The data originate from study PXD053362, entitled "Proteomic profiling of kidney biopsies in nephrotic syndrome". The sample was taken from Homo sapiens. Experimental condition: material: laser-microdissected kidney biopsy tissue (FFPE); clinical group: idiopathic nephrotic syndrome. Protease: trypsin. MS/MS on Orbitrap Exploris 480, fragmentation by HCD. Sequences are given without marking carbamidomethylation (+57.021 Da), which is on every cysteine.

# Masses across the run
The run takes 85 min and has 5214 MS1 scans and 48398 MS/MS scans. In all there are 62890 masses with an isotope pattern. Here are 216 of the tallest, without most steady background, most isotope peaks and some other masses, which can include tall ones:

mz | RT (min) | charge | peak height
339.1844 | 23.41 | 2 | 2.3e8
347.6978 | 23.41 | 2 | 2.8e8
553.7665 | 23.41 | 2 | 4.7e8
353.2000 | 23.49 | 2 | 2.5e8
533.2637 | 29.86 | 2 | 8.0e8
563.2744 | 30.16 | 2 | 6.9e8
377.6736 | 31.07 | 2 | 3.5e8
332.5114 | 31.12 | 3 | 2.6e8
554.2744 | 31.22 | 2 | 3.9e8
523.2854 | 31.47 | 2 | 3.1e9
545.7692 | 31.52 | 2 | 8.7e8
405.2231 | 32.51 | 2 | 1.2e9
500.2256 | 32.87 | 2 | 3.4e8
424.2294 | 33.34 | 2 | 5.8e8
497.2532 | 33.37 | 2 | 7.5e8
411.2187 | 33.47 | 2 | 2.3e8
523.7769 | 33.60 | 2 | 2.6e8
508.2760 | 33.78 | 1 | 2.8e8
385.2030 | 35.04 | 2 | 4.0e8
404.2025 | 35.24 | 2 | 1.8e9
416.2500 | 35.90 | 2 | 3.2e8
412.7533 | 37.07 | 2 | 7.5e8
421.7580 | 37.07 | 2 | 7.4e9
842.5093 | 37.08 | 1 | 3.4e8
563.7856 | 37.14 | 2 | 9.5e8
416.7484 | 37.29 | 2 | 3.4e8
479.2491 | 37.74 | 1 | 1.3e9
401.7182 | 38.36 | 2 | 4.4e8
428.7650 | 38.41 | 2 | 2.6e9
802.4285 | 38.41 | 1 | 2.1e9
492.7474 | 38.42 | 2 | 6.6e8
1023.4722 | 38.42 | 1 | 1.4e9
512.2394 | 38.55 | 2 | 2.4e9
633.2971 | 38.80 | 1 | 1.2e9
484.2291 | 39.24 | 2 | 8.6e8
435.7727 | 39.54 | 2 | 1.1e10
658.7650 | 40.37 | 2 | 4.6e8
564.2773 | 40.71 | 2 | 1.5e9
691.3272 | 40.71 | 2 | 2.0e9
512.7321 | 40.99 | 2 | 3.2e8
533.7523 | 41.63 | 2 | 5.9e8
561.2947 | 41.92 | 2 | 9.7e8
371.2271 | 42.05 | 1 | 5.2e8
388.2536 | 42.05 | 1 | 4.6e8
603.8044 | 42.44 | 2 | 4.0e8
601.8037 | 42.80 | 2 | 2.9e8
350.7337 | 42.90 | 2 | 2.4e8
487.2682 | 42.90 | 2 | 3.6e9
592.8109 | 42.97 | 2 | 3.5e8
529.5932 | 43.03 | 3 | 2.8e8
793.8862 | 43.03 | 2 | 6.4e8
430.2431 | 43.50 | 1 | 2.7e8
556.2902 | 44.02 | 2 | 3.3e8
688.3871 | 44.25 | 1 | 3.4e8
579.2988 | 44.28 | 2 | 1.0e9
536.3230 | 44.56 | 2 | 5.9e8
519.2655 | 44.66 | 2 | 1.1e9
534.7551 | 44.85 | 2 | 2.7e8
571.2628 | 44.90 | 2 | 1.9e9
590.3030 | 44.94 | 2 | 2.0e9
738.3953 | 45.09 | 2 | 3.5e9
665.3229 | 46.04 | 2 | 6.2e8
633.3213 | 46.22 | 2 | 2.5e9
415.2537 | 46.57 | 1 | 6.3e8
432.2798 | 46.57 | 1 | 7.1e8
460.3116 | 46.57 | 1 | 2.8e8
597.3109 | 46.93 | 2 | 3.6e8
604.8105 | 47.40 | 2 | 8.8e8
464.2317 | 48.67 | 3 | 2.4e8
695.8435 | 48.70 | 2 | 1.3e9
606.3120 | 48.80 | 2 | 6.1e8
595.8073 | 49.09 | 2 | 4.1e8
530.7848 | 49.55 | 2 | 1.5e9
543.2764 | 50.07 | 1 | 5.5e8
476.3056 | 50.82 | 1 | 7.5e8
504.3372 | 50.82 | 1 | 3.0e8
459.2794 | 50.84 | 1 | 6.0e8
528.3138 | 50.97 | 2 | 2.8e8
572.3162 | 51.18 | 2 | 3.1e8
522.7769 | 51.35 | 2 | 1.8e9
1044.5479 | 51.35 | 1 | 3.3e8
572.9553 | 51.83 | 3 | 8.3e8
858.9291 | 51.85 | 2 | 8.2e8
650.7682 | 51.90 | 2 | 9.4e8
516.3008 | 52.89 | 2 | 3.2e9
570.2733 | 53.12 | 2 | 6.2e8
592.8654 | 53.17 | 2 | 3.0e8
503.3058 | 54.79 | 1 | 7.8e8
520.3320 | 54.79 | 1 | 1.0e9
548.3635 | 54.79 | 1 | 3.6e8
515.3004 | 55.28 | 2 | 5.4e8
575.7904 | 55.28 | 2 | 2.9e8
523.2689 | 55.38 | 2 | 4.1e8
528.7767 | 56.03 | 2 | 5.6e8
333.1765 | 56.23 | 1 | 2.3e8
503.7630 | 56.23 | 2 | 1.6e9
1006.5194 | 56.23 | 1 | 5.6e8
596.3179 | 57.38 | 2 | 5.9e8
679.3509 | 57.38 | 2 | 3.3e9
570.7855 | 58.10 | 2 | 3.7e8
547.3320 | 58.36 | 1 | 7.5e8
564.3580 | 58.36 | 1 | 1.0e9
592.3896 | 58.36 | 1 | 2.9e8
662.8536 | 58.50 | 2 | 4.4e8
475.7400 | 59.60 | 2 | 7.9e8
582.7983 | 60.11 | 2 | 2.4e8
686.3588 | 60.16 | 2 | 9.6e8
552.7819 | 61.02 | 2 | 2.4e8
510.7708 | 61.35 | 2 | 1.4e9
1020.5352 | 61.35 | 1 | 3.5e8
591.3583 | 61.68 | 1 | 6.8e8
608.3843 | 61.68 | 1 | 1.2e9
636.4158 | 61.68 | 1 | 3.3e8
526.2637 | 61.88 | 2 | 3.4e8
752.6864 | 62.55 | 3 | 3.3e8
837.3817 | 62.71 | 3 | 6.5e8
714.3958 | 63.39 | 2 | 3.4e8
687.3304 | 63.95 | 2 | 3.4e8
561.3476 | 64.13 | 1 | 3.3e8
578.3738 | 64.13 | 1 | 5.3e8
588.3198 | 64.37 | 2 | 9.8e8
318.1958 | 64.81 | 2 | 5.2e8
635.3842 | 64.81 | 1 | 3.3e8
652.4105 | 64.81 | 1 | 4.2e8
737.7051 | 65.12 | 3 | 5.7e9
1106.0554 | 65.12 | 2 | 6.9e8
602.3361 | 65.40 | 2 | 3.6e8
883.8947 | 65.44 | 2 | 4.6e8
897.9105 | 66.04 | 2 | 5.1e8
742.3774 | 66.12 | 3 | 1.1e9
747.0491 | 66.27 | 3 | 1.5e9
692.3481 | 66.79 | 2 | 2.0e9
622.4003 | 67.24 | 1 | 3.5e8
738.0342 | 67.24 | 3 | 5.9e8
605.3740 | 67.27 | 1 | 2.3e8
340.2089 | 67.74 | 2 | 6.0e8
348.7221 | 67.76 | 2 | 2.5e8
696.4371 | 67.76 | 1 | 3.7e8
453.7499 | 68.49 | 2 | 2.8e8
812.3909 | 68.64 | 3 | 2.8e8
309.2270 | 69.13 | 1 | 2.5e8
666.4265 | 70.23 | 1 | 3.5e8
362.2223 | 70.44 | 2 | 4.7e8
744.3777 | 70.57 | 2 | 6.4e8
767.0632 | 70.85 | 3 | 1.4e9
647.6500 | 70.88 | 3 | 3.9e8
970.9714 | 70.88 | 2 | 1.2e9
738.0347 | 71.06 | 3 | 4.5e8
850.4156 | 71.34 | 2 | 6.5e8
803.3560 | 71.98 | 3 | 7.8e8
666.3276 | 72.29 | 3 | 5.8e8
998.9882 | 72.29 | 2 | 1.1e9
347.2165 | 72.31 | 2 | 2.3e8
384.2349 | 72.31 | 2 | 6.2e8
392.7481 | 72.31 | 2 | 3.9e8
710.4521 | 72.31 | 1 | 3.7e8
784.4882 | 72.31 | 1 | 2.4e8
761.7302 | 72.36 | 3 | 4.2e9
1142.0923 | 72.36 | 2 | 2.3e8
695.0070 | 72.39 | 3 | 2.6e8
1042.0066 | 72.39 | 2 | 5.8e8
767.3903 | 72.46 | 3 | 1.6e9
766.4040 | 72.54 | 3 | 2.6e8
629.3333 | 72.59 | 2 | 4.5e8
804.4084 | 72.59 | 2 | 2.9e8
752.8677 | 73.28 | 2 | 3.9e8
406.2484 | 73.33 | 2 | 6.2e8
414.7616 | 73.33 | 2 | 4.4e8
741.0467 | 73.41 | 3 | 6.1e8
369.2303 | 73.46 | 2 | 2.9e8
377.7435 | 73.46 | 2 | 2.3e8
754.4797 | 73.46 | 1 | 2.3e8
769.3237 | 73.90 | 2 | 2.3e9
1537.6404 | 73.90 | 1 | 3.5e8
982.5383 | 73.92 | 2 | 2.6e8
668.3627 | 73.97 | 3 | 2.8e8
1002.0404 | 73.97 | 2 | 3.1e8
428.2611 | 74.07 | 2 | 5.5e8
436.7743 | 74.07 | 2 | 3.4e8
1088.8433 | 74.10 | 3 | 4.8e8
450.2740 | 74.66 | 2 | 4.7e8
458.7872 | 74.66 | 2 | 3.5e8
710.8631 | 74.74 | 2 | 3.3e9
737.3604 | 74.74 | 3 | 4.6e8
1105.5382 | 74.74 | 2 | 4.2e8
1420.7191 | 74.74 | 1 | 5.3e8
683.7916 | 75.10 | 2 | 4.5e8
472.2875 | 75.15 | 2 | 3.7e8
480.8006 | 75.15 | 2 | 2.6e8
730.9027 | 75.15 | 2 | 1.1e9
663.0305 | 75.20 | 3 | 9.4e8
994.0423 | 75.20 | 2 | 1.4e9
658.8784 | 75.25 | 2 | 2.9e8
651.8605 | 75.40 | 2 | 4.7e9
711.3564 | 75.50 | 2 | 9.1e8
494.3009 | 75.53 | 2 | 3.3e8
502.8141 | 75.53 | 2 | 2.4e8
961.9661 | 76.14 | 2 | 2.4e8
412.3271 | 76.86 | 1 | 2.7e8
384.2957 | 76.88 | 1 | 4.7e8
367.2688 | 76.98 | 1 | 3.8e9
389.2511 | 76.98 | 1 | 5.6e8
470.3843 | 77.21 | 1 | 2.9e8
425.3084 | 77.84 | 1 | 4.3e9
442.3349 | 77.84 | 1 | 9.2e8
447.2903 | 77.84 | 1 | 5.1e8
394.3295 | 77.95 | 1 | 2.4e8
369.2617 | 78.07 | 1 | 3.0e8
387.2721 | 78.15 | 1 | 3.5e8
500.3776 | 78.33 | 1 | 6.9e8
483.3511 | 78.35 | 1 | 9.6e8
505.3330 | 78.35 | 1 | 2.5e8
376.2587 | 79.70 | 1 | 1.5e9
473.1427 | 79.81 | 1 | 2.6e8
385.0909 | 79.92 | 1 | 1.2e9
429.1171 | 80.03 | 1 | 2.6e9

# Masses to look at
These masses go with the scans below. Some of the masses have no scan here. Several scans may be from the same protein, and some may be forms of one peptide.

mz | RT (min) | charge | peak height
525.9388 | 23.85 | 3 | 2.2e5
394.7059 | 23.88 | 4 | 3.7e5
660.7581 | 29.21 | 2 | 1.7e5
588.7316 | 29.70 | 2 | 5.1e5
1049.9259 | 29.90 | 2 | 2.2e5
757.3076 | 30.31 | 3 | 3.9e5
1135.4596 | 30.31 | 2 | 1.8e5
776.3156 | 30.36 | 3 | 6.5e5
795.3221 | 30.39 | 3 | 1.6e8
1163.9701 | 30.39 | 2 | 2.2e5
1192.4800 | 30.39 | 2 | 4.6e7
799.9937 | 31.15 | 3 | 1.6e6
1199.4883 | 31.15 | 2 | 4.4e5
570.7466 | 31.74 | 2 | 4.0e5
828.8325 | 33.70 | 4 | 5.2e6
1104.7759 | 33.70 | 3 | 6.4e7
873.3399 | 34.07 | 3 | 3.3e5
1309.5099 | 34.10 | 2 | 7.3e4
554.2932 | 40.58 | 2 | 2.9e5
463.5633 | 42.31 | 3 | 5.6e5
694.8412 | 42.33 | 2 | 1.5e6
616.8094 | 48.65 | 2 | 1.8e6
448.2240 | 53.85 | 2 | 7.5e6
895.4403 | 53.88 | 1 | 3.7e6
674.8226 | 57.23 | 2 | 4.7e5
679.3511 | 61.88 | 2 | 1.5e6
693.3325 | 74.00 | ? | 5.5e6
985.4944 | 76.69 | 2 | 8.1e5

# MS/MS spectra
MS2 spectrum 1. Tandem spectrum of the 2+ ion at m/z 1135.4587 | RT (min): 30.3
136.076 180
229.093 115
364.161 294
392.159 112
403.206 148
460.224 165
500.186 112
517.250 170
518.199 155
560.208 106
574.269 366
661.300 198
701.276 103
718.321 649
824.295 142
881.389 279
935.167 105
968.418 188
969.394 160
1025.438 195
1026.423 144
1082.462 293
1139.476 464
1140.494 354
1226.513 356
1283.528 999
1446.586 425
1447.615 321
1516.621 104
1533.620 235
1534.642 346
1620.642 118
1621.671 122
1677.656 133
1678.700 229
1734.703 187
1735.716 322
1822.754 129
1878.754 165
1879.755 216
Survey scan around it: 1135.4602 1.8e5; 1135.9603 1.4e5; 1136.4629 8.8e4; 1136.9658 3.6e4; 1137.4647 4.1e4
Fragment ions: 403.206 y5, 460.224 y6, 517.250 y7, 574.269 y8, 661.300 y9, 718.321 y10, 881.389 y11, 968.418 y12, 1025.438 y13, 1082.462 y14, 1139.476 y15, 1226.513 y16, 1283.528 y17, 1446.586 y18, 1533.620 y19, 1620.642 y20, 1677.656 y21, 1734.703 y22, 1878.754 y24, 229.093 b4, 392.159 b5, 1516.621 y19-NH3, 518.199 b7-H2O, 364.161 a5, 136.076 imm. Y, 1735.716 y22 M+1, 1879.755 y24 M+1
Suggested sequence: GGGGYGSGGSSYGSGGGSYGSGGGGGGGR (99%)
Protein: Keratin, type II cytoskeletal 1 (KRT1, P04264) (or a close relative), a common contaminant

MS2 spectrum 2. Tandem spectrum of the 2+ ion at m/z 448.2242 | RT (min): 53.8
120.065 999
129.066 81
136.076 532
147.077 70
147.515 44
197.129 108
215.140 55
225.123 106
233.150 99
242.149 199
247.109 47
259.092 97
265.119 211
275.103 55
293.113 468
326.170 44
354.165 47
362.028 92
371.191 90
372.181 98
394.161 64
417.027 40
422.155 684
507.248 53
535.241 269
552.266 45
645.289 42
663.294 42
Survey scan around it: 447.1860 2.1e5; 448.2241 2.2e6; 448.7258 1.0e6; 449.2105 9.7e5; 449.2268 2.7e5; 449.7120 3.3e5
Fragment ions: 120.065 y1, 233.150 y2, 293.113 b2, 422.155 b3, 535.241 b4, 663.294 b5, 215.140 y2-H2O, 275.103 b2-H2O, 645.289 b5-H2O, 265.119 a2, 394.161 a3, 507.248 a4, 242.149 LQ internal, 259.092 EE internal, 371.191 ELQ internal, 136.076 imm. Y
Suggested sequence: YEELQIT (98%)
Protein: Keratin, type II cytoskeletal 1 (KRT1, P04264) (or a close relative), a common contaminant

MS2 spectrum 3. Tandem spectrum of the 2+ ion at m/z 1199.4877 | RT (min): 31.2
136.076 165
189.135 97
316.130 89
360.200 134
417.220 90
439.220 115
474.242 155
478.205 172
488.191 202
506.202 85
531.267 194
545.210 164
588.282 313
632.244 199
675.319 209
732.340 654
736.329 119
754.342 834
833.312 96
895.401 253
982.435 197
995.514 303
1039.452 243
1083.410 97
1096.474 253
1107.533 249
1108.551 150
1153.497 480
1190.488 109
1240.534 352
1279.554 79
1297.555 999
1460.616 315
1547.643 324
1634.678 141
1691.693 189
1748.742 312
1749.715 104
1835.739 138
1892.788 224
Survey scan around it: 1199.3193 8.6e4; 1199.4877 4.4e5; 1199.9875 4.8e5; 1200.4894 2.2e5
Against scan 1, the neutral mass is about 128.06 Da heavier. Shifted by that mass: that scan's y5 to 531.267 (y7 here), y6 to 588.282 (y8 here), y12 to 1096.474 (y14 here), y13 to 1153.497 (y15 here).
Fragment ions: 189.135 y1, 360.200 y4, 417.220 y5, 474.242 y6, 531.267 y7, 588.282 y8, 675.319 y9, 732.340 y10, 895.401 y11, 982.435 y12, 1039.452 y13, 1096.474 y14, 1153.497 y15, 1240.534 y16, 1297.555 y17, 1460.616 y18, 1547.643 y19, 1634.678 y20, 1691.693 y21, 1748.742 y22, 1835.739 y23, 1892.788 y24, 506.202 b7, 1279.554 y17-H2O, 488.191 b7-H2O, 545.210 b8-H2O, 632.244 b9-H2O, 833.312 b12-H2O, 1083.410 b14-H2O, 478.205 a7, 1190.488 parent-H2O++, 136.076 imm. Y
Suggested sequence: GGGGGGYGSGGSSYGSGGGSYGSGGGGGGGR[Methyl] (90%)
Protein: Keratin, type II cytoskeletal 1 (KRT1, P04264) (or a close relative), a common contaminant

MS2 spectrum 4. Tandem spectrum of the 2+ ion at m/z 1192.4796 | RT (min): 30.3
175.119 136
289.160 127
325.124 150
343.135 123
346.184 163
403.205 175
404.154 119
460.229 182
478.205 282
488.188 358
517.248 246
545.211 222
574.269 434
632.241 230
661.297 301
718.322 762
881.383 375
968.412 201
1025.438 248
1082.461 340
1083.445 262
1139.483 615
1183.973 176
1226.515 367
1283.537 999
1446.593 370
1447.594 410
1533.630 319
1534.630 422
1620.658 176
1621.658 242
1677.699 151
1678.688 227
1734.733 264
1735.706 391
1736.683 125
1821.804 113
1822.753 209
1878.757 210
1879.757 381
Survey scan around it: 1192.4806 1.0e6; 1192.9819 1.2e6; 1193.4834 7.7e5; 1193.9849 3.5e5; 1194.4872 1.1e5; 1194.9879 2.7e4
Compared with scan 3, the neutral mass is about 14.02 Da lighter. Moved by the same mass: that scan's y1 to 175.119, y4 to 346.184, y5 to 403.205, y6 to 460.229, y7 to 517.248.
Fragment ions: 175.119 y1, 289.160 y3, 346.184 y4, 403.205 y5, 460.229 y6, 517.248 y7, 574.269 y8, 661.297 y9, 718.322 y10, 881.383 y11, 968.412 y12, 1025.438 y13, 1082.461 y14, 1139.483 y15, 1226.515 y16, 1283.537 y17, 1446.593 y18, 1533.630 y19, 1620.658 y20, 1677.699 y21, 1878.757 y24, 343.135 b6, 325.124 b6-H2O, 488.188 b7-H2O, 545.211 b8-H2O, 632.241 b9-H2O, 1183.973 parent-NH3++, 1447.594 y18 M+1, 1534.630 y19 M+1, 1621.658 y20 M+1, 1678.688 y21 M+1, 1879.757 y24 M+1
Suggested sequence: GGGGGGYGSGGSSYGSGGGSYGSGGGGGGGR (99%)
Protein: Keratin, type II cytoskeletal 1 (KRT1, P04264) (or a close relative), a common contaminant

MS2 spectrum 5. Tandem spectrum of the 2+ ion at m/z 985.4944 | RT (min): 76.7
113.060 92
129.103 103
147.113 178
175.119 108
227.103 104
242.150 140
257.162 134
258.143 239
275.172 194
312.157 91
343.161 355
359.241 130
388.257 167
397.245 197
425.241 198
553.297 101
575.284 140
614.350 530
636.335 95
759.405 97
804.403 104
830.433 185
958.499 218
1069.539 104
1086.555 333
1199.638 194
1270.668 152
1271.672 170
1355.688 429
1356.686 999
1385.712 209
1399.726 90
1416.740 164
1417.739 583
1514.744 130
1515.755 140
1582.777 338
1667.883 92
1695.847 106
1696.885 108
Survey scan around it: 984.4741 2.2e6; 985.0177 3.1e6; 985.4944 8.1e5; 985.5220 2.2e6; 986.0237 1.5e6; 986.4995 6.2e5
Fragment ions: 175.119 y1, 359.241 y3, 759.405 y6, 830.433 y7, 958.499 y8, 1086.555 y9, 1199.638 y10, 1270.668 y11, 1385.712 y12, 1514.744 y13, 343.161 b3, 1069.539 y9-NH3, 1271.672 y11 M+1, 1515.755 y13 M+1
Suggested sequence: LNDLEDALQQAK[Formyl]EDLAR (85%)
Protein: Keratin, type II cytoskeletal 1 (KRT1, P04264) (or a close relative), a common contaminant

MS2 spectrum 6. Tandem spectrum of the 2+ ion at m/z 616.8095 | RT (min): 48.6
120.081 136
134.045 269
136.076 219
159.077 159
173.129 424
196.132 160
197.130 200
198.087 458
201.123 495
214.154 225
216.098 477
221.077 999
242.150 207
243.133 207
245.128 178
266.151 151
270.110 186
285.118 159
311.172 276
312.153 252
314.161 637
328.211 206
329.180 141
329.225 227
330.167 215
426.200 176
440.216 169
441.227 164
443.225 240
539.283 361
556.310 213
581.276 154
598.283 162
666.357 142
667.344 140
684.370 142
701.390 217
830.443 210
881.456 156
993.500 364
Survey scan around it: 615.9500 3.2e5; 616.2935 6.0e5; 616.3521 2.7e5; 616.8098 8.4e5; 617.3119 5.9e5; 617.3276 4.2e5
Fragment ions: 134.045 y1, 221.077 y2, 242.150 b2, 329.180 b3, 443.225 b4, 556.310 b5, 684.370 b6, 311.172 b3-H2O, 312.153 b3-NH3, 426.200 b4-NH3, 539.283 b5-NH3, 666.357 b6-H2O, 667.344 b6-NH3, 881.456 b8-H2O, 214.154 a2
Suggested sequence: QISNLQQSISD (99%)
Protein: Keratin, type II cytoskeletal 1 (KRT1, P04264) (or a close relative), a common contaminant

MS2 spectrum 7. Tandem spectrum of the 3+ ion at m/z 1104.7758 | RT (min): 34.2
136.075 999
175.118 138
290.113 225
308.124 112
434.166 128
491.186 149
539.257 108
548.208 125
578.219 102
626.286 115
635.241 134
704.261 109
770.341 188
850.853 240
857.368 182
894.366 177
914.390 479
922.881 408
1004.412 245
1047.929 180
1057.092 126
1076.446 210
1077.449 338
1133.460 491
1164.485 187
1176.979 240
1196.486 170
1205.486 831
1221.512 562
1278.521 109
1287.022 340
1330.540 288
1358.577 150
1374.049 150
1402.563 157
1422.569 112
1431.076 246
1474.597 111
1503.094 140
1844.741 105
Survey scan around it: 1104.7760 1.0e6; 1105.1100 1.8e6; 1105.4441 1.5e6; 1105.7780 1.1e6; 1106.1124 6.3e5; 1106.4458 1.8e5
Fragment ions: 175.118 y1, 539.257 y5, 626.286 y6, 770.341 y8, 857.368 y9, 914.390 y10, 1077.449 y11, 1164.485 y12, 1221.512 y13, 1358.577 y14, 850.853 y20++, 894.366 y21++, 1844.741 y22, 922.881 y22++, 1004.412 y23++, 1047.929 y24++, 1076.446 y25++, 1133.460 y27++, 1176.979 y28++, 1205.486 y29++, 1287.022 y30++, 1330.540 y31++, 1374.049 y32++, 1402.563 y33++, 1474.597 y35++, 1503.094 y36++, 308.124 b3, 1196.486 y29-H2O++, 1278.521 y30-NH3++, 1422.569 y34-NH3++, 290.113 b3-H2O, 434.166 b5-H2O, 491.186 b6-H2O, 548.208 b7-H2O, 635.241 b8-H2O, 136.075 imm. Y
Suggested sequence: GSYGSGGSSYGSGGGSYGSGGGGGGHGSYGSGSSSGGYR (99%)
Protein: Keratin, type II cytoskeletal 1 (KRT1, P04264) (or a close relative), a common contaminant

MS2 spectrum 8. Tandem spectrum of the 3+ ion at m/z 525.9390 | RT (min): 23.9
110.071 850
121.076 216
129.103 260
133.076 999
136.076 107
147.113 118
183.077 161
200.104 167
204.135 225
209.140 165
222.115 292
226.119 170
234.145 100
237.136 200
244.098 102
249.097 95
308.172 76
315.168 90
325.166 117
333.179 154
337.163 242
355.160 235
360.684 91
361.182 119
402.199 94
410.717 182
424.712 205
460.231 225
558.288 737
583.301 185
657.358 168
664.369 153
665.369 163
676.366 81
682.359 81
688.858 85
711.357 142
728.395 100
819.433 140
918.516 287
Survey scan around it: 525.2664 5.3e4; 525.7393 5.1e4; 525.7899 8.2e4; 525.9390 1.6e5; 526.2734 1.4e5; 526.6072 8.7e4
Fragment ions: 147.113 y1, 204.135 y2, 333.179 y3, 558.288 y5, 657.358 y6, 728.395 y7, 688.858 y12++, 200.104 b2, 337.163 b3, 583.301 b5, 711.357 b6, 424.712 b7++, 460.231 b8++, 129.103 y1-H2O, 315.168 y3-H2O, 222.115 y4-H2O++, 183.077 b2-NH3, 209.140 HV-CO internal, 226.119 PQ internal, 237.136 HV internal, 308.172 HAV internal, 355.160 PQE internal, 110.071 imm. H
Suggested sequence: AQHVFQHAVPQEGK (99%)
Protein: Bleomycin hydrolase (BLMH, Q13867)

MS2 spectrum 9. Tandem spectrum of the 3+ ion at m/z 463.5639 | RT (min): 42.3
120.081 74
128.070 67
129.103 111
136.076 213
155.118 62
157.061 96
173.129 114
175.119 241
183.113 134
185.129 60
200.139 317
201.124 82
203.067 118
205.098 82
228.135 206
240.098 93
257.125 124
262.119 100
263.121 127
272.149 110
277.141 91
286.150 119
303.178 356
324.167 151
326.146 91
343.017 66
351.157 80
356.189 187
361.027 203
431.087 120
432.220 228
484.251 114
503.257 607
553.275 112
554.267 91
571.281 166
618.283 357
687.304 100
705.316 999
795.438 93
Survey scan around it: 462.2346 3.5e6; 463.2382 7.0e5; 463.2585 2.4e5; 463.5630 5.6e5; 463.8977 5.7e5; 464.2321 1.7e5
Fragment ions: 175.119 y1, 303.178 y2, 432.220 y3, 503.257 y4, 618.283 y5, 705.316 y6, 228.135 b2, 356.189 b3, 484.251 b4, 571.281 b5, 286.150 y2-NH3, 687.304 y6-H2O, 553.275 b5-H2O, 200.139 a2, 173.129 SI-CO internal, 183.113 SI-H2O internal, 201.124 SI internal, 203.067 SD internal, 257.125 QQ internal
Suggested sequence: NLQQSISDAEQR (99%)
Protein: Keratin, type II cytoskeletal 1 (KRT1, P04264) (or a close relative), a common contaminant

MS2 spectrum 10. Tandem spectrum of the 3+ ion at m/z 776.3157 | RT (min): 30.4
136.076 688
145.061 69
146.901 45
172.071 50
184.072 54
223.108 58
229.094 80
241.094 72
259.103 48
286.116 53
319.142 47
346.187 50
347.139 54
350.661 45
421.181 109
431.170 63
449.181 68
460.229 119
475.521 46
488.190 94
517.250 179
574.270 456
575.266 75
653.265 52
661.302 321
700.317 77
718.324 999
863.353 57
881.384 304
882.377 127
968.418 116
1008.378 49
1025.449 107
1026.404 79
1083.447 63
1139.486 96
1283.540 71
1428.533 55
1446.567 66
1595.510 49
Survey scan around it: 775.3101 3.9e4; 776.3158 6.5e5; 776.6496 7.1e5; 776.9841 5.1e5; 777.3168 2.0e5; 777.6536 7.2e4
Against scan 4, the neutral mass is about 57.02 Da lighter. The two peak together, so the shorter may have broken off the longer in the ion source. The peaks in common include that scan's y8, y9, y10, y11, y12, y13, y15 and y17. Shifted by that mass: that scan's b6 to 286.116 (b5 here).
Fragment ions: 346.187 y4, 460.229 y6, 517.250 y7, 574.270 y8, 661.302 y9, 718.324 y10, 881.384 y11, 968.418 y12, 1025.449 y13, 1139.486 y15, 1283.540 y17, 172.071 b3, 229.094 b4, 286.116 b5, 449.181 b6, 1446.567 b19, 700.317 y10-H2O, 350.661 y10-H2O++, 431.170 b6-H2O, 488.190 b7-H2O, 1026.404 b13-H2O, 1428.533 b19-H2O, 421.181 a6, 145.061 GS internal, 259.103 GSGG internal, 136.076 imm. Y
Suggested sequence: GGGGGYGSGGSSYGSGGGSYGSGGGGGGGR (99%)
Protein: Keratin, type II cytoskeletal 1 (KRT1, P04264) (or a close relative), a common contaminant

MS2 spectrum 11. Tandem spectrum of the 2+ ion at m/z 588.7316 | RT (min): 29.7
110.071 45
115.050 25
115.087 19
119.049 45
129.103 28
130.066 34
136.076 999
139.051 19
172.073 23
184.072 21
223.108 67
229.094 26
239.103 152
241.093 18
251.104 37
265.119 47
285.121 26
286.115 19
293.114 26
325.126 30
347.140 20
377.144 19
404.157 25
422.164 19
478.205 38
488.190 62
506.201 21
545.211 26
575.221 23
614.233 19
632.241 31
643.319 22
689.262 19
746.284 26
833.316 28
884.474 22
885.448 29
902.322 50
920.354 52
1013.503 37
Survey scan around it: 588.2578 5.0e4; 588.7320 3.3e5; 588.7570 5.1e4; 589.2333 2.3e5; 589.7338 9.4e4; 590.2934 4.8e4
Fragment ions: 239.103 y2, 115.050 b2, 172.073 b3, 229.094 b4, 286.115 b5, 506.201 b7, 325.126 b6-H2O, 488.190 b7-H2O, 545.211 b8-H2O, 632.241 b9-H2O, 689.262 b10-H2O, 746.284 b11-H2O, 833.316 b12-H2O, 920.354 b13-H2O, 478.205 a7, 223.108 SY-CO internal, 251.104 SY internal, 136.076 imm. Y
Suggested sequence: GGGGGGYGSGGSSYG (99%)
Protein: Keratin, type II cytoskeletal 1 (KRT1, P04264) (or a close relative), a common contaminant

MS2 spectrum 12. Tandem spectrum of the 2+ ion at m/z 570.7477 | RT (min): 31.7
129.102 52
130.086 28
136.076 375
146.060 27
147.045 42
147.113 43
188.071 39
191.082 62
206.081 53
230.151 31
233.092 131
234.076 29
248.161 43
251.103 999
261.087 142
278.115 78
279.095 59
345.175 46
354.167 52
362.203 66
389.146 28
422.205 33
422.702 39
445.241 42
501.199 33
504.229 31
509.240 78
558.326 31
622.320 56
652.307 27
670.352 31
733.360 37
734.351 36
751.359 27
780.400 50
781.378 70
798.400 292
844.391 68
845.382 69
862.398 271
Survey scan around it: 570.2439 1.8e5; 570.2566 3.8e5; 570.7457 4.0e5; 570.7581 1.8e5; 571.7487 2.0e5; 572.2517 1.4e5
Fragment ions: no assignments
Suggested sequence: no confident match

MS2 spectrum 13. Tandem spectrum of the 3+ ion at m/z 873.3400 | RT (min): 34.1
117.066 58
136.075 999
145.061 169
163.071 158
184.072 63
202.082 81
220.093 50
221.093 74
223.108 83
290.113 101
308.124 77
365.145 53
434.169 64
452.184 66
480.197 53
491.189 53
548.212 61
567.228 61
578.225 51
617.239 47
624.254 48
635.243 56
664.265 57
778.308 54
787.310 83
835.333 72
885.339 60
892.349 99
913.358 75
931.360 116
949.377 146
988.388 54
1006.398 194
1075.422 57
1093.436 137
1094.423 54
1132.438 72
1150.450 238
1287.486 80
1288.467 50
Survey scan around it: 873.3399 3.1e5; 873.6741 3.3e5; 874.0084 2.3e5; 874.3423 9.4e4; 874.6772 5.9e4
Relative to scan 7, the neutral mass is about 694.31 Da lighter. Recurring here: that scan's b3. Shifted by that mass: scan 7's y14 to 664.265 (y7 here), y22 to 1150.450 (y15 here).
Fragment ions: 163.071 y2, 220.093 y3, 664.265 y7, 778.308 y9, 835.333 y10, 892.349 y11, 949.377 y12, 1006.398 y13, 1093.436 y14, 1150.450 y15, 145.061 b2, 308.124 b3, 365.145 b4, 452.184 b5, 202.082 y3-H2O, 931.360 y12-H2O, 988.388 y13-H2O, 1075.422 y14-H2O, 1132.438 y15-H2O, 290.113 b3-H2O, 434.169 b5-H2O, 491.189 b6-H2O, 548.212 b7-H2O, 635.243 b8-H2O, 885.339 b10-H2O, 1287.486 b16-H2O, 117.066 a2, 221.093 YG internal, 136.075 imm. Y
Suggested sequence: GSYGSGGSSYGSGGGSYGSGGGGGGHGSYGSG (90%)
Protein: Keratin, type II cytoskeletal 1 (KRT1, P04264) (or a close relative), a common contaminant

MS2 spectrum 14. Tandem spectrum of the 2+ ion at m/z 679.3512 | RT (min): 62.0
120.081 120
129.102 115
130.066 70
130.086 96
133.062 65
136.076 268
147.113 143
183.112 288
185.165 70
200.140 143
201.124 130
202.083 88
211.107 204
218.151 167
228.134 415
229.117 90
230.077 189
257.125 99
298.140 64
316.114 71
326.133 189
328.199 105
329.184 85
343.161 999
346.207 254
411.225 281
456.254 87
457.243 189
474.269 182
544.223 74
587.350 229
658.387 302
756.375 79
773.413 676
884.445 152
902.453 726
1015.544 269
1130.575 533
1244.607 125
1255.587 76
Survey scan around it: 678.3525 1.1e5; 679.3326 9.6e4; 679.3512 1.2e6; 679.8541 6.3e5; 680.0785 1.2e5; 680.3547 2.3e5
Relative to scan 5, the neutral mass is about 612.29 Da lighter. The peaks in common include that scan's b3. Shifted by that mass: that scan's y6 to 147.113 (y1 here), y7 to 218.151 (y2 here), y8 to 346.207 (y3 here), y9 to 474.269 (y4 here), y10 to 587.350 (y5 here).
Fragment ions: 147.113 y1, 218.151 y2, 346.207 y3, 474.269 y4, 587.350 y5, 658.387 y6, 773.413 y7, 902.453 y8, 1015.544 y9, 1130.575 y10, 1244.607 y11, 228.134 b2, 343.161 b3, 456.254 b4, 884.445 b8, 129.102 y1-H2O, 130.086 y1-NH3, 201.124 y2-NH3, 328.199 y3-H2O, 329.184 y3-NH3, 457.243 y4-NH3, 756.375 y7-NH3, 211.107 b2-NH3, 326.133 b3-NH3, 200.140 a2, 202.083 ND-CO internal, 229.117 DL internal, 230.077 ND internal, 257.125 QQ internal, 316.114 EDA internal
Suggested sequence: LNDLEDALQQAK (99%)
Protein: Keratin, type II cytoskeletal 1 (KRT1, P04264) (or a close relative), a common contaminant

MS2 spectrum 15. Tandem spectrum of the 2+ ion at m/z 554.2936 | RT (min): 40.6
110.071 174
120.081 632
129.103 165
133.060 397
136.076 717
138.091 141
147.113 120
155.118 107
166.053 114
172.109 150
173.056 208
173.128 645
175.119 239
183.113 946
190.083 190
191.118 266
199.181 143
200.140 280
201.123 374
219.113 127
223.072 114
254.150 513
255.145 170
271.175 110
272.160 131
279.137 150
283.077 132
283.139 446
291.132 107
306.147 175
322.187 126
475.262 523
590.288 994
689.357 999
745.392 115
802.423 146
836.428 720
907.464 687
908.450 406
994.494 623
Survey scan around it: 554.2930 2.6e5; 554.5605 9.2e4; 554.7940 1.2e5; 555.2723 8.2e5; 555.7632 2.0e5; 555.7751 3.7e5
Fragment ions: 175.119 y1, 475.262 y4, 590.288 y5, 689.357 y6, 836.428 y7, 907.464 y8, 994.494 y9, 201.123 b2, 272.160 b3, 183.113 b2-H2O, 254.150 b3-H2O, 173.128 a2, 191.118 AF-CO internal, 219.113 AF internal, 306.147 SAF internal, 120.081 imm. F
Suggested sequence: LSAFVDTAQR (99%)
Protein: Bleomycin hydrolase (BLMH, Q13867)

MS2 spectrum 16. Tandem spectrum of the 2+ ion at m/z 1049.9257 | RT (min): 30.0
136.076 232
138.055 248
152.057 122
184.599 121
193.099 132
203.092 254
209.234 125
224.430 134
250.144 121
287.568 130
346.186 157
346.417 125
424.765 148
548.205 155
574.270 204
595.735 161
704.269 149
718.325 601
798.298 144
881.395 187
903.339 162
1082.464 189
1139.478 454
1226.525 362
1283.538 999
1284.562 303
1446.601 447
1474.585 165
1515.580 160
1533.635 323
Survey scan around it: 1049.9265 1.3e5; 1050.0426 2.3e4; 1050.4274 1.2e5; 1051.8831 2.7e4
Compared with scan 1, the neutral mass is about 171.07 Da lighter. Recurring here: that scan's y10, y11, y14, y15, y16, y17, y18 and y19. Moved by the same mass: scan 1's y7 to 346.186 (y4 here).
Fragment ions: 346.186 y4, 574.270 y8, 718.325 y10, 881.395 y11, 1082.464 y14, 1139.478 y15, 1226.525 y16, 1283.538 y17, 1446.601 y18, 1533.635 y19, 548.205 b7-H2O, 193.099 a2, 136.076 imm. Y
Suggested sequence: GYGSGGSSYGSGGGSYGSGGGGGGGR (90%)
Protein: Keratin, type II cytoskeletal 1 (KRT1, P04264) (or a close relative), a common contaminant

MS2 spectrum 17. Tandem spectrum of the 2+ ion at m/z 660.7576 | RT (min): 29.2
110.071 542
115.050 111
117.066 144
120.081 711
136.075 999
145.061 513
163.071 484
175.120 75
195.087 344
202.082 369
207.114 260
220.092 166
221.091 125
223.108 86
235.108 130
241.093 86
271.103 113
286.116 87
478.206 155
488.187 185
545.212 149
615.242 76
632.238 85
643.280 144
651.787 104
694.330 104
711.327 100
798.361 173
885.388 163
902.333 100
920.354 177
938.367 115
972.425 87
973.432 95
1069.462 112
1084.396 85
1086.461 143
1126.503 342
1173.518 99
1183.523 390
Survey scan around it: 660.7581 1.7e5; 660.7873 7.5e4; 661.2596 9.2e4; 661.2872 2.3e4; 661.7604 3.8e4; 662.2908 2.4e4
Fragment ions: 163.071 y2, 220.092 y3, 115.050 b2, 286.116 b5, 938.367 b13, 145.061 y2-H2O, 202.082 y3-H2O, 488.187 b7-H2O, 545.212 b8-H2O, 632.238 b9-H2O, 920.354 b13-H2O, 221.091 GY internal, 136.075 imm. Y
Suggested sequence: GGGGGGYGSGGSSYGSG (90%)
Protein: Keratin, type II cytoskeletal 1 (KRT1, P04264) (or a close relative), a common contaminant

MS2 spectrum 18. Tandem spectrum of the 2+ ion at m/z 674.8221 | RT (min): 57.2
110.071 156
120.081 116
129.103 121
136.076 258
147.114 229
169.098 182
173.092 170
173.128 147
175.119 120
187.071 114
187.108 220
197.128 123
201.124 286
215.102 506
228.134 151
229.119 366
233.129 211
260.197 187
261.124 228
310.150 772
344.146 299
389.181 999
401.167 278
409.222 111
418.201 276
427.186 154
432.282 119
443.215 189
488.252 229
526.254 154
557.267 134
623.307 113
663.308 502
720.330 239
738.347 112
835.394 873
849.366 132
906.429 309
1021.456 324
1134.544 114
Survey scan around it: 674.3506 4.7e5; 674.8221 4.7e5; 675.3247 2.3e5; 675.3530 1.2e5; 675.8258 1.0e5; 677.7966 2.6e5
Fragment ions: 173.092 y2, 310.150 y3, 409.222 y4, 623.307 y6, 738.347 y7, 835.394 y8, 418.201 y8++, 906.429 y9, 1021.456 y10, 1134.544 y11, 215.102 b2, 443.215 b4, 720.330 y7-H2O, 187.108 a2, 169.098 AP internal, 187.071 DA internal, 201.124 DI-CO internal, 229.119 DI internal, 344.146 DID internal, 427.186 PDVD internal, 526.254 PDVDV internal, 663.308 PDVDVH internal, 110.071 imm. H
Suggested sequence: VDIDAPDVDVHGP (99%)
Protein: Neuroblast differentiation-associated protein AHNAK (AHNAK, Q09666)

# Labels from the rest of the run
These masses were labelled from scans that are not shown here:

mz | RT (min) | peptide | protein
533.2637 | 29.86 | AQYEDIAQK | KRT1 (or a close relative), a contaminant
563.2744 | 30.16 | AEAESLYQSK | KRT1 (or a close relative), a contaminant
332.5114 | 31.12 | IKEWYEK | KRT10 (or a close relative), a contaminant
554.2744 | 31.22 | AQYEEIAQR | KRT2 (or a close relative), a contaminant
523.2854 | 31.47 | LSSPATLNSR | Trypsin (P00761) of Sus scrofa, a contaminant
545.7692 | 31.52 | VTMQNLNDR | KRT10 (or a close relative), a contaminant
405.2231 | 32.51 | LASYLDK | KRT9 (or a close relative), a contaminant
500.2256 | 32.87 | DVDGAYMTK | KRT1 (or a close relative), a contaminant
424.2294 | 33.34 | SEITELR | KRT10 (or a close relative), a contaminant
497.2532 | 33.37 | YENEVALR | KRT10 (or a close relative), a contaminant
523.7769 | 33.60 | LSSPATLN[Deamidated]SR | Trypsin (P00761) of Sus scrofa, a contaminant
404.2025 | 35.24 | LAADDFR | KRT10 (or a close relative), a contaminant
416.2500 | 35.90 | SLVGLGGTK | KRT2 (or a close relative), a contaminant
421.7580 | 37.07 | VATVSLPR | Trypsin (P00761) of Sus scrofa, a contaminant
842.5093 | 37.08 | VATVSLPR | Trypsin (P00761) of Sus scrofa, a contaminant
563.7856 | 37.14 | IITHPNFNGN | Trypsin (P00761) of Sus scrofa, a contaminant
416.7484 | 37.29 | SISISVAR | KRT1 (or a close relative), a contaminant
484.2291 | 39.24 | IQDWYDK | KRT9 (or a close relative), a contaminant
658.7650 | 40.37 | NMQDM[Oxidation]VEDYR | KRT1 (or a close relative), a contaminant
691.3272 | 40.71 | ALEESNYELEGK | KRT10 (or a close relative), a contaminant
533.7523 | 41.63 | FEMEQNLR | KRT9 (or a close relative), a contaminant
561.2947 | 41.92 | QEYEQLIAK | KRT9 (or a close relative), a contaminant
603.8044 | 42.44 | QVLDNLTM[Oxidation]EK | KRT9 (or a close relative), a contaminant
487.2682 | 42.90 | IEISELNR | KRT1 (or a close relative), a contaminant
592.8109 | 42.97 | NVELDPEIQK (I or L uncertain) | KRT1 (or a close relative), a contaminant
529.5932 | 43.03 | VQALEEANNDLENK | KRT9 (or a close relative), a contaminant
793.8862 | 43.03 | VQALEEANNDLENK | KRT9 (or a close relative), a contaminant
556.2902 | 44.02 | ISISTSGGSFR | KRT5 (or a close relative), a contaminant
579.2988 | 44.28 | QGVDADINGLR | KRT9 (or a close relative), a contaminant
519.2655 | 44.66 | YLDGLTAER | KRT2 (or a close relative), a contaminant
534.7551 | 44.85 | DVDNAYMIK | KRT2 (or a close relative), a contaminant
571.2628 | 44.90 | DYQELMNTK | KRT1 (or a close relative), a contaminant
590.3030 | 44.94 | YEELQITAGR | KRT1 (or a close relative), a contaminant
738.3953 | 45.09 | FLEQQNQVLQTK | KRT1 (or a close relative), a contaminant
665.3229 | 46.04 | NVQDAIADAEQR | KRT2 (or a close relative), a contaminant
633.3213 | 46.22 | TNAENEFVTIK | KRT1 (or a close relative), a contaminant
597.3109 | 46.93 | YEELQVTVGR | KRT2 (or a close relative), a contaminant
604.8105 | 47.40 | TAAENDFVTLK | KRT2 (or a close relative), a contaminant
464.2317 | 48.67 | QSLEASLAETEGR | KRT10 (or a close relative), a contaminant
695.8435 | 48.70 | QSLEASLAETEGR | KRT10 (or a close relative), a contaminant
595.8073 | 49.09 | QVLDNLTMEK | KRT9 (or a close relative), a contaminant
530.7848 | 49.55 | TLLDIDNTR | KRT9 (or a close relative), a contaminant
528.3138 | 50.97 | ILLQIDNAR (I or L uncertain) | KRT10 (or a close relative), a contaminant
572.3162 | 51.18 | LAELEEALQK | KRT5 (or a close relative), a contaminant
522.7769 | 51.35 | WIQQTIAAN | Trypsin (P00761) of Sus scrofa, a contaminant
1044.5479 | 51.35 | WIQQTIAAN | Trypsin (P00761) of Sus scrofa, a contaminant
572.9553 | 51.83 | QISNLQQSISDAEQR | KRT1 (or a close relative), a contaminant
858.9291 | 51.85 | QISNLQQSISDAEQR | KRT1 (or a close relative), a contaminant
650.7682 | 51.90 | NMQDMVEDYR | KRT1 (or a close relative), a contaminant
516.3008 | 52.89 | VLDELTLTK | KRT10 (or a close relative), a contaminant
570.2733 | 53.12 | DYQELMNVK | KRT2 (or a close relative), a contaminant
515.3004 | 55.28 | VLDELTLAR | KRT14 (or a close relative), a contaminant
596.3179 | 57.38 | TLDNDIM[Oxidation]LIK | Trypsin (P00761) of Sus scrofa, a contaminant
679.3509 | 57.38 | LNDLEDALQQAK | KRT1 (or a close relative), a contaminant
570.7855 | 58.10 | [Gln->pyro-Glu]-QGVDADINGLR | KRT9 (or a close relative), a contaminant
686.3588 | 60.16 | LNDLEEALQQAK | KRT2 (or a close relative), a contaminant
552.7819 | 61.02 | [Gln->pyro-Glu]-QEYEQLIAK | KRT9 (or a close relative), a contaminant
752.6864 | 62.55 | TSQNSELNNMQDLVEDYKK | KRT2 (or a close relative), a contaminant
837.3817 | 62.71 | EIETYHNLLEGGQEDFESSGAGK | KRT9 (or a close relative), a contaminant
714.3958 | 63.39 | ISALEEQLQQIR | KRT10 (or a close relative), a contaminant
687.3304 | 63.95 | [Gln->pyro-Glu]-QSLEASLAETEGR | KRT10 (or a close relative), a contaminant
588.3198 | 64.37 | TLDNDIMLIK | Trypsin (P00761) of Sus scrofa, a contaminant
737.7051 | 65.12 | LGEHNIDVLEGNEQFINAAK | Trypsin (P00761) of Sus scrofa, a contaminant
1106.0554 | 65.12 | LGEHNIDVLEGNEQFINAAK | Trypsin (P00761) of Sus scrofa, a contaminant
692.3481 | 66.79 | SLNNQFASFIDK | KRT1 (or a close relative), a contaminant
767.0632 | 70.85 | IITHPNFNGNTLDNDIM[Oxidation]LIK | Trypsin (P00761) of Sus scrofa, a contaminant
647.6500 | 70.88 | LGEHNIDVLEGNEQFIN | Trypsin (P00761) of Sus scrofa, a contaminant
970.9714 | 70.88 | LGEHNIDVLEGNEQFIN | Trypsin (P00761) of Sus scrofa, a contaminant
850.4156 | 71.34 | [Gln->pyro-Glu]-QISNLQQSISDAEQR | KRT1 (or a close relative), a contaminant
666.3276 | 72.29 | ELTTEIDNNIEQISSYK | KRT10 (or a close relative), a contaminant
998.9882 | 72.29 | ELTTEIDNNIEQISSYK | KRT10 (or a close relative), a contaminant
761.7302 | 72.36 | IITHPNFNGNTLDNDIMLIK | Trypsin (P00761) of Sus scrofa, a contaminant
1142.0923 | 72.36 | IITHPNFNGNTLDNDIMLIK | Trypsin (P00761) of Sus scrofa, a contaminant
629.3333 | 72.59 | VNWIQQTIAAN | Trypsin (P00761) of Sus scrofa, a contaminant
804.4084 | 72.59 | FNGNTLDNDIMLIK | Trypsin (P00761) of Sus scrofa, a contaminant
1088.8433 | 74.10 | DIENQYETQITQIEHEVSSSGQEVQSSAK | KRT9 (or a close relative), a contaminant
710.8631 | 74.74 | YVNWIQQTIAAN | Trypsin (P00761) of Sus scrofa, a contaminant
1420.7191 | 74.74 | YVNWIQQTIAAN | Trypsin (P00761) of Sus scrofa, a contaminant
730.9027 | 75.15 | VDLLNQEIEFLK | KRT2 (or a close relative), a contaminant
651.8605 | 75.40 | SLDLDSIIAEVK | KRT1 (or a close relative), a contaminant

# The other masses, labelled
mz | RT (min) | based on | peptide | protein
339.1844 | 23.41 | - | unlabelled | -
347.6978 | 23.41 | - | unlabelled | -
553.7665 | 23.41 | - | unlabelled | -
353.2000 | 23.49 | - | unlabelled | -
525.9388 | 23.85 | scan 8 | AQHVFQHAVPQEGK | BLMH
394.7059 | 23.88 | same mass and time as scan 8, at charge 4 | AQHVFQHAVPQEGK | BLMH
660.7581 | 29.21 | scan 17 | GGGGGGYGSGGSSYGSG | KRT1 (or a close relative), a contaminant
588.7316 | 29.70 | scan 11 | GGGGGGYGSGGSSYG | KRT1 (or a close relative), a contaminant
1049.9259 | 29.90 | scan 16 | GYGSGGSSYGSGGGSYGSGGGGGGGR | KRT1 (or a close relative), a contaminant
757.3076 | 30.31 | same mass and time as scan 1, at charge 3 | GGGGYGSGGSSYGSGGGSYGSGGGGGGGR | KRT1 (or a close relative), a contaminant
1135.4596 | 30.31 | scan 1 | GGGGYGSGGSSYGSGGGSYGSGGGGGGGR | KRT1 (or a close relative), a contaminant
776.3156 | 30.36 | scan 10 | GGGGGYGSGGSSYGSGGGSYGSGGGGGGGR | KRT1 (or a close relative), a contaminant
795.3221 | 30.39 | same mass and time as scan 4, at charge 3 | GGGGGGYGSGGSSYGSGGGSYGSGGGGGGGR | KRT1 (or a close relative), a contaminant
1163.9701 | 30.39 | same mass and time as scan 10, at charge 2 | GGGGGYGSGGSSYGSGGGSYGSGGGGGGGR | KRT1 (or a close relative), a contaminant
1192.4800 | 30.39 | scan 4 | GGGGGGYGSGGSSYGSGGGSYGSGGGGGGGR | KRT1 (or a close relative), a contaminant
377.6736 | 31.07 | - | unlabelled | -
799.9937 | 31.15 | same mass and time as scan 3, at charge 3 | GGGGGGYGSGGSSYGSGGGSYGSGGGGGGGR[Methyl] | KRT1 (or a close relative), a contaminant
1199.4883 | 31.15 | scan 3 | GGGGGGYGSGGSSYGSGGGSYGSGGGGGGGR[Methyl] | KRT1 (or a close relative), a contaminant
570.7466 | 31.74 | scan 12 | unlabelled | -
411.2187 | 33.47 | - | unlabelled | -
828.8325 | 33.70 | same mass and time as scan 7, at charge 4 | GSYGSGGSSYGSGGGSYGSGGGGGGHGSYGSGSSSGGYR | KRT1 (or a close relative), a contaminant
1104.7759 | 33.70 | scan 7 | GSYGSGGSSYGSGGGSYGSGGGGGGHGSYGSGSSSGGYR | KRT1 (or a close relative), a contaminant
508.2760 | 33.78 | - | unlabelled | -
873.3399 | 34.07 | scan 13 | GSYGSGGSSYGSGGGSYGSGGGGGGHGSYGSG | KRT1 (or a close relative), a contaminant
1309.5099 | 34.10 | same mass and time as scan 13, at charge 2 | GSYGSGGSSYGSGGGSYGSGGGGGGHGSYGSG | KRT1 (or a close relative), a contaminant
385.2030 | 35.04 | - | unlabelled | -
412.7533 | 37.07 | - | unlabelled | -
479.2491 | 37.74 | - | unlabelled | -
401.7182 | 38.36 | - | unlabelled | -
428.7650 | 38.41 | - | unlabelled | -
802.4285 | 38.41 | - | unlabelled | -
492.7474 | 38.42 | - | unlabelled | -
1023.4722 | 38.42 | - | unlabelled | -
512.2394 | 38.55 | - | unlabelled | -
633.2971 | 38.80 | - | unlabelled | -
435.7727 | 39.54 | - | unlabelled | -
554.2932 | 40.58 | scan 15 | LSAFVDTAQR | BLMH
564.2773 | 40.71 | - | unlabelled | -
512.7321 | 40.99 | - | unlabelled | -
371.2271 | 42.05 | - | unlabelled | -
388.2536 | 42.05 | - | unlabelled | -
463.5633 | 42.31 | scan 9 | NLQQSISDAEQR | KRT1 (or a close relative), a contaminant
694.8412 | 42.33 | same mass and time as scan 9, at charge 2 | NLQQSISDAEQR | KRT1 (or a close relative), a contaminant
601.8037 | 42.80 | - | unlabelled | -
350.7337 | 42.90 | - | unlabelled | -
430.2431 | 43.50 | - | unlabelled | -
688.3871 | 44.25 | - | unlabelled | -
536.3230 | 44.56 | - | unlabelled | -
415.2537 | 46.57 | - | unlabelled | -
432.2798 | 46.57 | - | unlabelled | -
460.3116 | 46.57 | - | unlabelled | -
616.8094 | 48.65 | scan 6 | QISNLQQSISD | KRT1 (or a close relative), a contaminant
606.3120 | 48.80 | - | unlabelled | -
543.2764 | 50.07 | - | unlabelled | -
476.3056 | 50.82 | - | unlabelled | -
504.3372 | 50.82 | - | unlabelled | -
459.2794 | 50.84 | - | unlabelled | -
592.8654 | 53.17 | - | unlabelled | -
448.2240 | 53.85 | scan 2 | YEELQIT | KRT1 (or a close relative), a contaminant
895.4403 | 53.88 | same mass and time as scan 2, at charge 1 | YEELQIT | KRT1 (or a close relative), a contaminant
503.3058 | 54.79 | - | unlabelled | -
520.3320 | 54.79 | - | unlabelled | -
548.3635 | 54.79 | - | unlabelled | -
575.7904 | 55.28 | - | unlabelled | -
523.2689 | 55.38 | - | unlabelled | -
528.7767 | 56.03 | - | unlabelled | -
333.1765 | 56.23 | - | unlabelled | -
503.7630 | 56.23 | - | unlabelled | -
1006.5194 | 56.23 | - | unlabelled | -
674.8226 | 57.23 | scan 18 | VDIDAPDVDVHGP | AHNAK
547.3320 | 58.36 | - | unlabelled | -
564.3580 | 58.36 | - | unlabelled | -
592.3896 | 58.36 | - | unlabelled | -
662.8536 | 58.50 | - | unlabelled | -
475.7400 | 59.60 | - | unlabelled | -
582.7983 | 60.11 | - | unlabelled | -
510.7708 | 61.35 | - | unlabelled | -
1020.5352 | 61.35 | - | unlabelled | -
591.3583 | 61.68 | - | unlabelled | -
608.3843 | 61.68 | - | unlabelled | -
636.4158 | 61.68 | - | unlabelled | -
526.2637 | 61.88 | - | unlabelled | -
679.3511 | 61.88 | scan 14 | LNDLEDALQQAK | KRT1 (or a close relative), a contaminant
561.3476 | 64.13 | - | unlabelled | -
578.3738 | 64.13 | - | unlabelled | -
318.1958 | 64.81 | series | probably an ethoxylated polymer, in a series 44.026 Da apart in neutral mass | -
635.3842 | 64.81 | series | probably an ethoxylated polymer, in a series 44.026 Da apart in neutral mass | -
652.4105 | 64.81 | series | probably an ethoxylated polymer, in a series 44.026 Da apart in neutral mass | -
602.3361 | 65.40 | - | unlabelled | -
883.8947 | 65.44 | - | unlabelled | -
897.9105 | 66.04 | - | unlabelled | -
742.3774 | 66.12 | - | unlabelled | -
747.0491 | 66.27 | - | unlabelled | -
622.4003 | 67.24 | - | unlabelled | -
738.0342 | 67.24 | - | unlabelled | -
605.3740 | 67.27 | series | probably an ethoxylated polymer, in a series 44.026 Da apart in neutral mass | -
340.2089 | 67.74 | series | probably an ethoxylated polymer, in a series 44.026 Da apart in neutral mass | -
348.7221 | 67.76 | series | probably an ethoxylated polymer, in a series 44.026 Da apart in neutral mass | -
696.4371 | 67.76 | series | probably an ethoxylated polymer, in a series 44.026 Da apart in neutral mass | -
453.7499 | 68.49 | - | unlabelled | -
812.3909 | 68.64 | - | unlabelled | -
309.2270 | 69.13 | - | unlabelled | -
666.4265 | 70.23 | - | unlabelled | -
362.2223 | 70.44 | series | probably an ethoxylated polymer, in a series 44.026 Da apart in neutral mass | -
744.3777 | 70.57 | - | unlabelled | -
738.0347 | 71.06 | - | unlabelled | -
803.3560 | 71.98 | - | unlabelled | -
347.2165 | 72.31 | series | probably an ethoxylated polymer, in a series 44.026 Da apart in neutral mass | -
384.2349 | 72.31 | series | probably an ethoxylated polymer, in a series 44.026 Da apart in neutral mass | -
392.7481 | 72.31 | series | probably an ethoxylated polymer, in a series 44.026 Da apart in neutral mass | -
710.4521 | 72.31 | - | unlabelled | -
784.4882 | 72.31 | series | probably an ethoxylated polymer, in a series 44.026 Da apart in neutral mass | -
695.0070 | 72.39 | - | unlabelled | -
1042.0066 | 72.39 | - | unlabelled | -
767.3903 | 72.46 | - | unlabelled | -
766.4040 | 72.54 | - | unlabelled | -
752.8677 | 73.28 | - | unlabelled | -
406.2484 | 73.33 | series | probably an ethoxylated polymer, in a series 44.026 Da apart in neutral mass | -
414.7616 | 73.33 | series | probably an ethoxylated polymer, in a series 44.026 Da apart in neutral mass | -
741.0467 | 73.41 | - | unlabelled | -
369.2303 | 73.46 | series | probably an ethoxylated polymer, in a series 44.026 Da apart in neutral mass | -
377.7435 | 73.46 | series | probably an ethoxylated polymer, in a series 44.026 Da apart in neutral mass | -
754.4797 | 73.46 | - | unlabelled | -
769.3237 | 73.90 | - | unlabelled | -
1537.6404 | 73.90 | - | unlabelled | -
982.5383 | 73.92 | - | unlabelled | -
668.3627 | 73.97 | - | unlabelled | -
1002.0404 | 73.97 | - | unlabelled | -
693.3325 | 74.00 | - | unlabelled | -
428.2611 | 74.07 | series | probably an ethoxylated polymer, in a series 44.026 Da apart in neutral mass | -
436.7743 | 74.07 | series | probably an ethoxylated polymer, in a series 44.026 Da apart in neutral mass | -
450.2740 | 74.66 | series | probably an ethoxylated polymer, in a series 44.026 Da apart in neutral mass | -
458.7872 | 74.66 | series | probably an ethoxylated polymer, in a series 44.026 Da apart in neutral mass | -
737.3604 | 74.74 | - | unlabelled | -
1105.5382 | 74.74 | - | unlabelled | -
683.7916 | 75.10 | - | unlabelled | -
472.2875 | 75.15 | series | probably an ethoxylated polymer, in a series 44.026 Da apart in neutral mass | -
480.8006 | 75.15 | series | probably an ethoxylated polymer, in a series 44.026 Da apart in neutral mass | -
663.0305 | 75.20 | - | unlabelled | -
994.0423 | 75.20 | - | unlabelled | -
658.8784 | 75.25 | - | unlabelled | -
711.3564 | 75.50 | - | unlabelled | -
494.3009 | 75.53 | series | probably an ethoxylated polymer, in a series 44.026 Da apart in neutral mass | -
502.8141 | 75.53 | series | probably an ethoxylated polymer, in a series 44.026 Da apart in neutral mass | -
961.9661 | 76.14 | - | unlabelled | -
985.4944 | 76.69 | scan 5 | LNDLEDALQQAK[Formyl]EDLAR | KRT1 (or a close relative), a contaminant
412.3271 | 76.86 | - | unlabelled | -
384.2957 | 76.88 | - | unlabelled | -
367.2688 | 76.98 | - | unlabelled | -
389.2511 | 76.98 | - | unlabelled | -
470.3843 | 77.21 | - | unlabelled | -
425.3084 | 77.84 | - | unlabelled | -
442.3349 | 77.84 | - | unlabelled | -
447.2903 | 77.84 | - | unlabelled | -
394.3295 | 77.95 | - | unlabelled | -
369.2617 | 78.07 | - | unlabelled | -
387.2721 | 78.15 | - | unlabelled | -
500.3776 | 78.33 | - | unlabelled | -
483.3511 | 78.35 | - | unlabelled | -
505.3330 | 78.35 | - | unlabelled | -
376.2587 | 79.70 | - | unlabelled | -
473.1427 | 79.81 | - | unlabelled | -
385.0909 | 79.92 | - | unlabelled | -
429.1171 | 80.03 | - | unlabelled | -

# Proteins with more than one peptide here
- Scans 1, 2, 3, 4, 5, 6, 7, 9, 10, 11, 13, 14, 16 and 17: 13 peptides of Keratin, type II cytoskeletal 1 (KRT1, P04264), a common contaminant. These scans cover residues 377-383, 418-432, 444-460 and 519-588 of its 644 residues. 1 of the peptides could also come from a close relative.
- Scans 8 and 15: 2 peptides of Bleomycin hydrolase (BLMH, Q13867). These scans cover residues 49-62 and 115-124 of its 455 residues.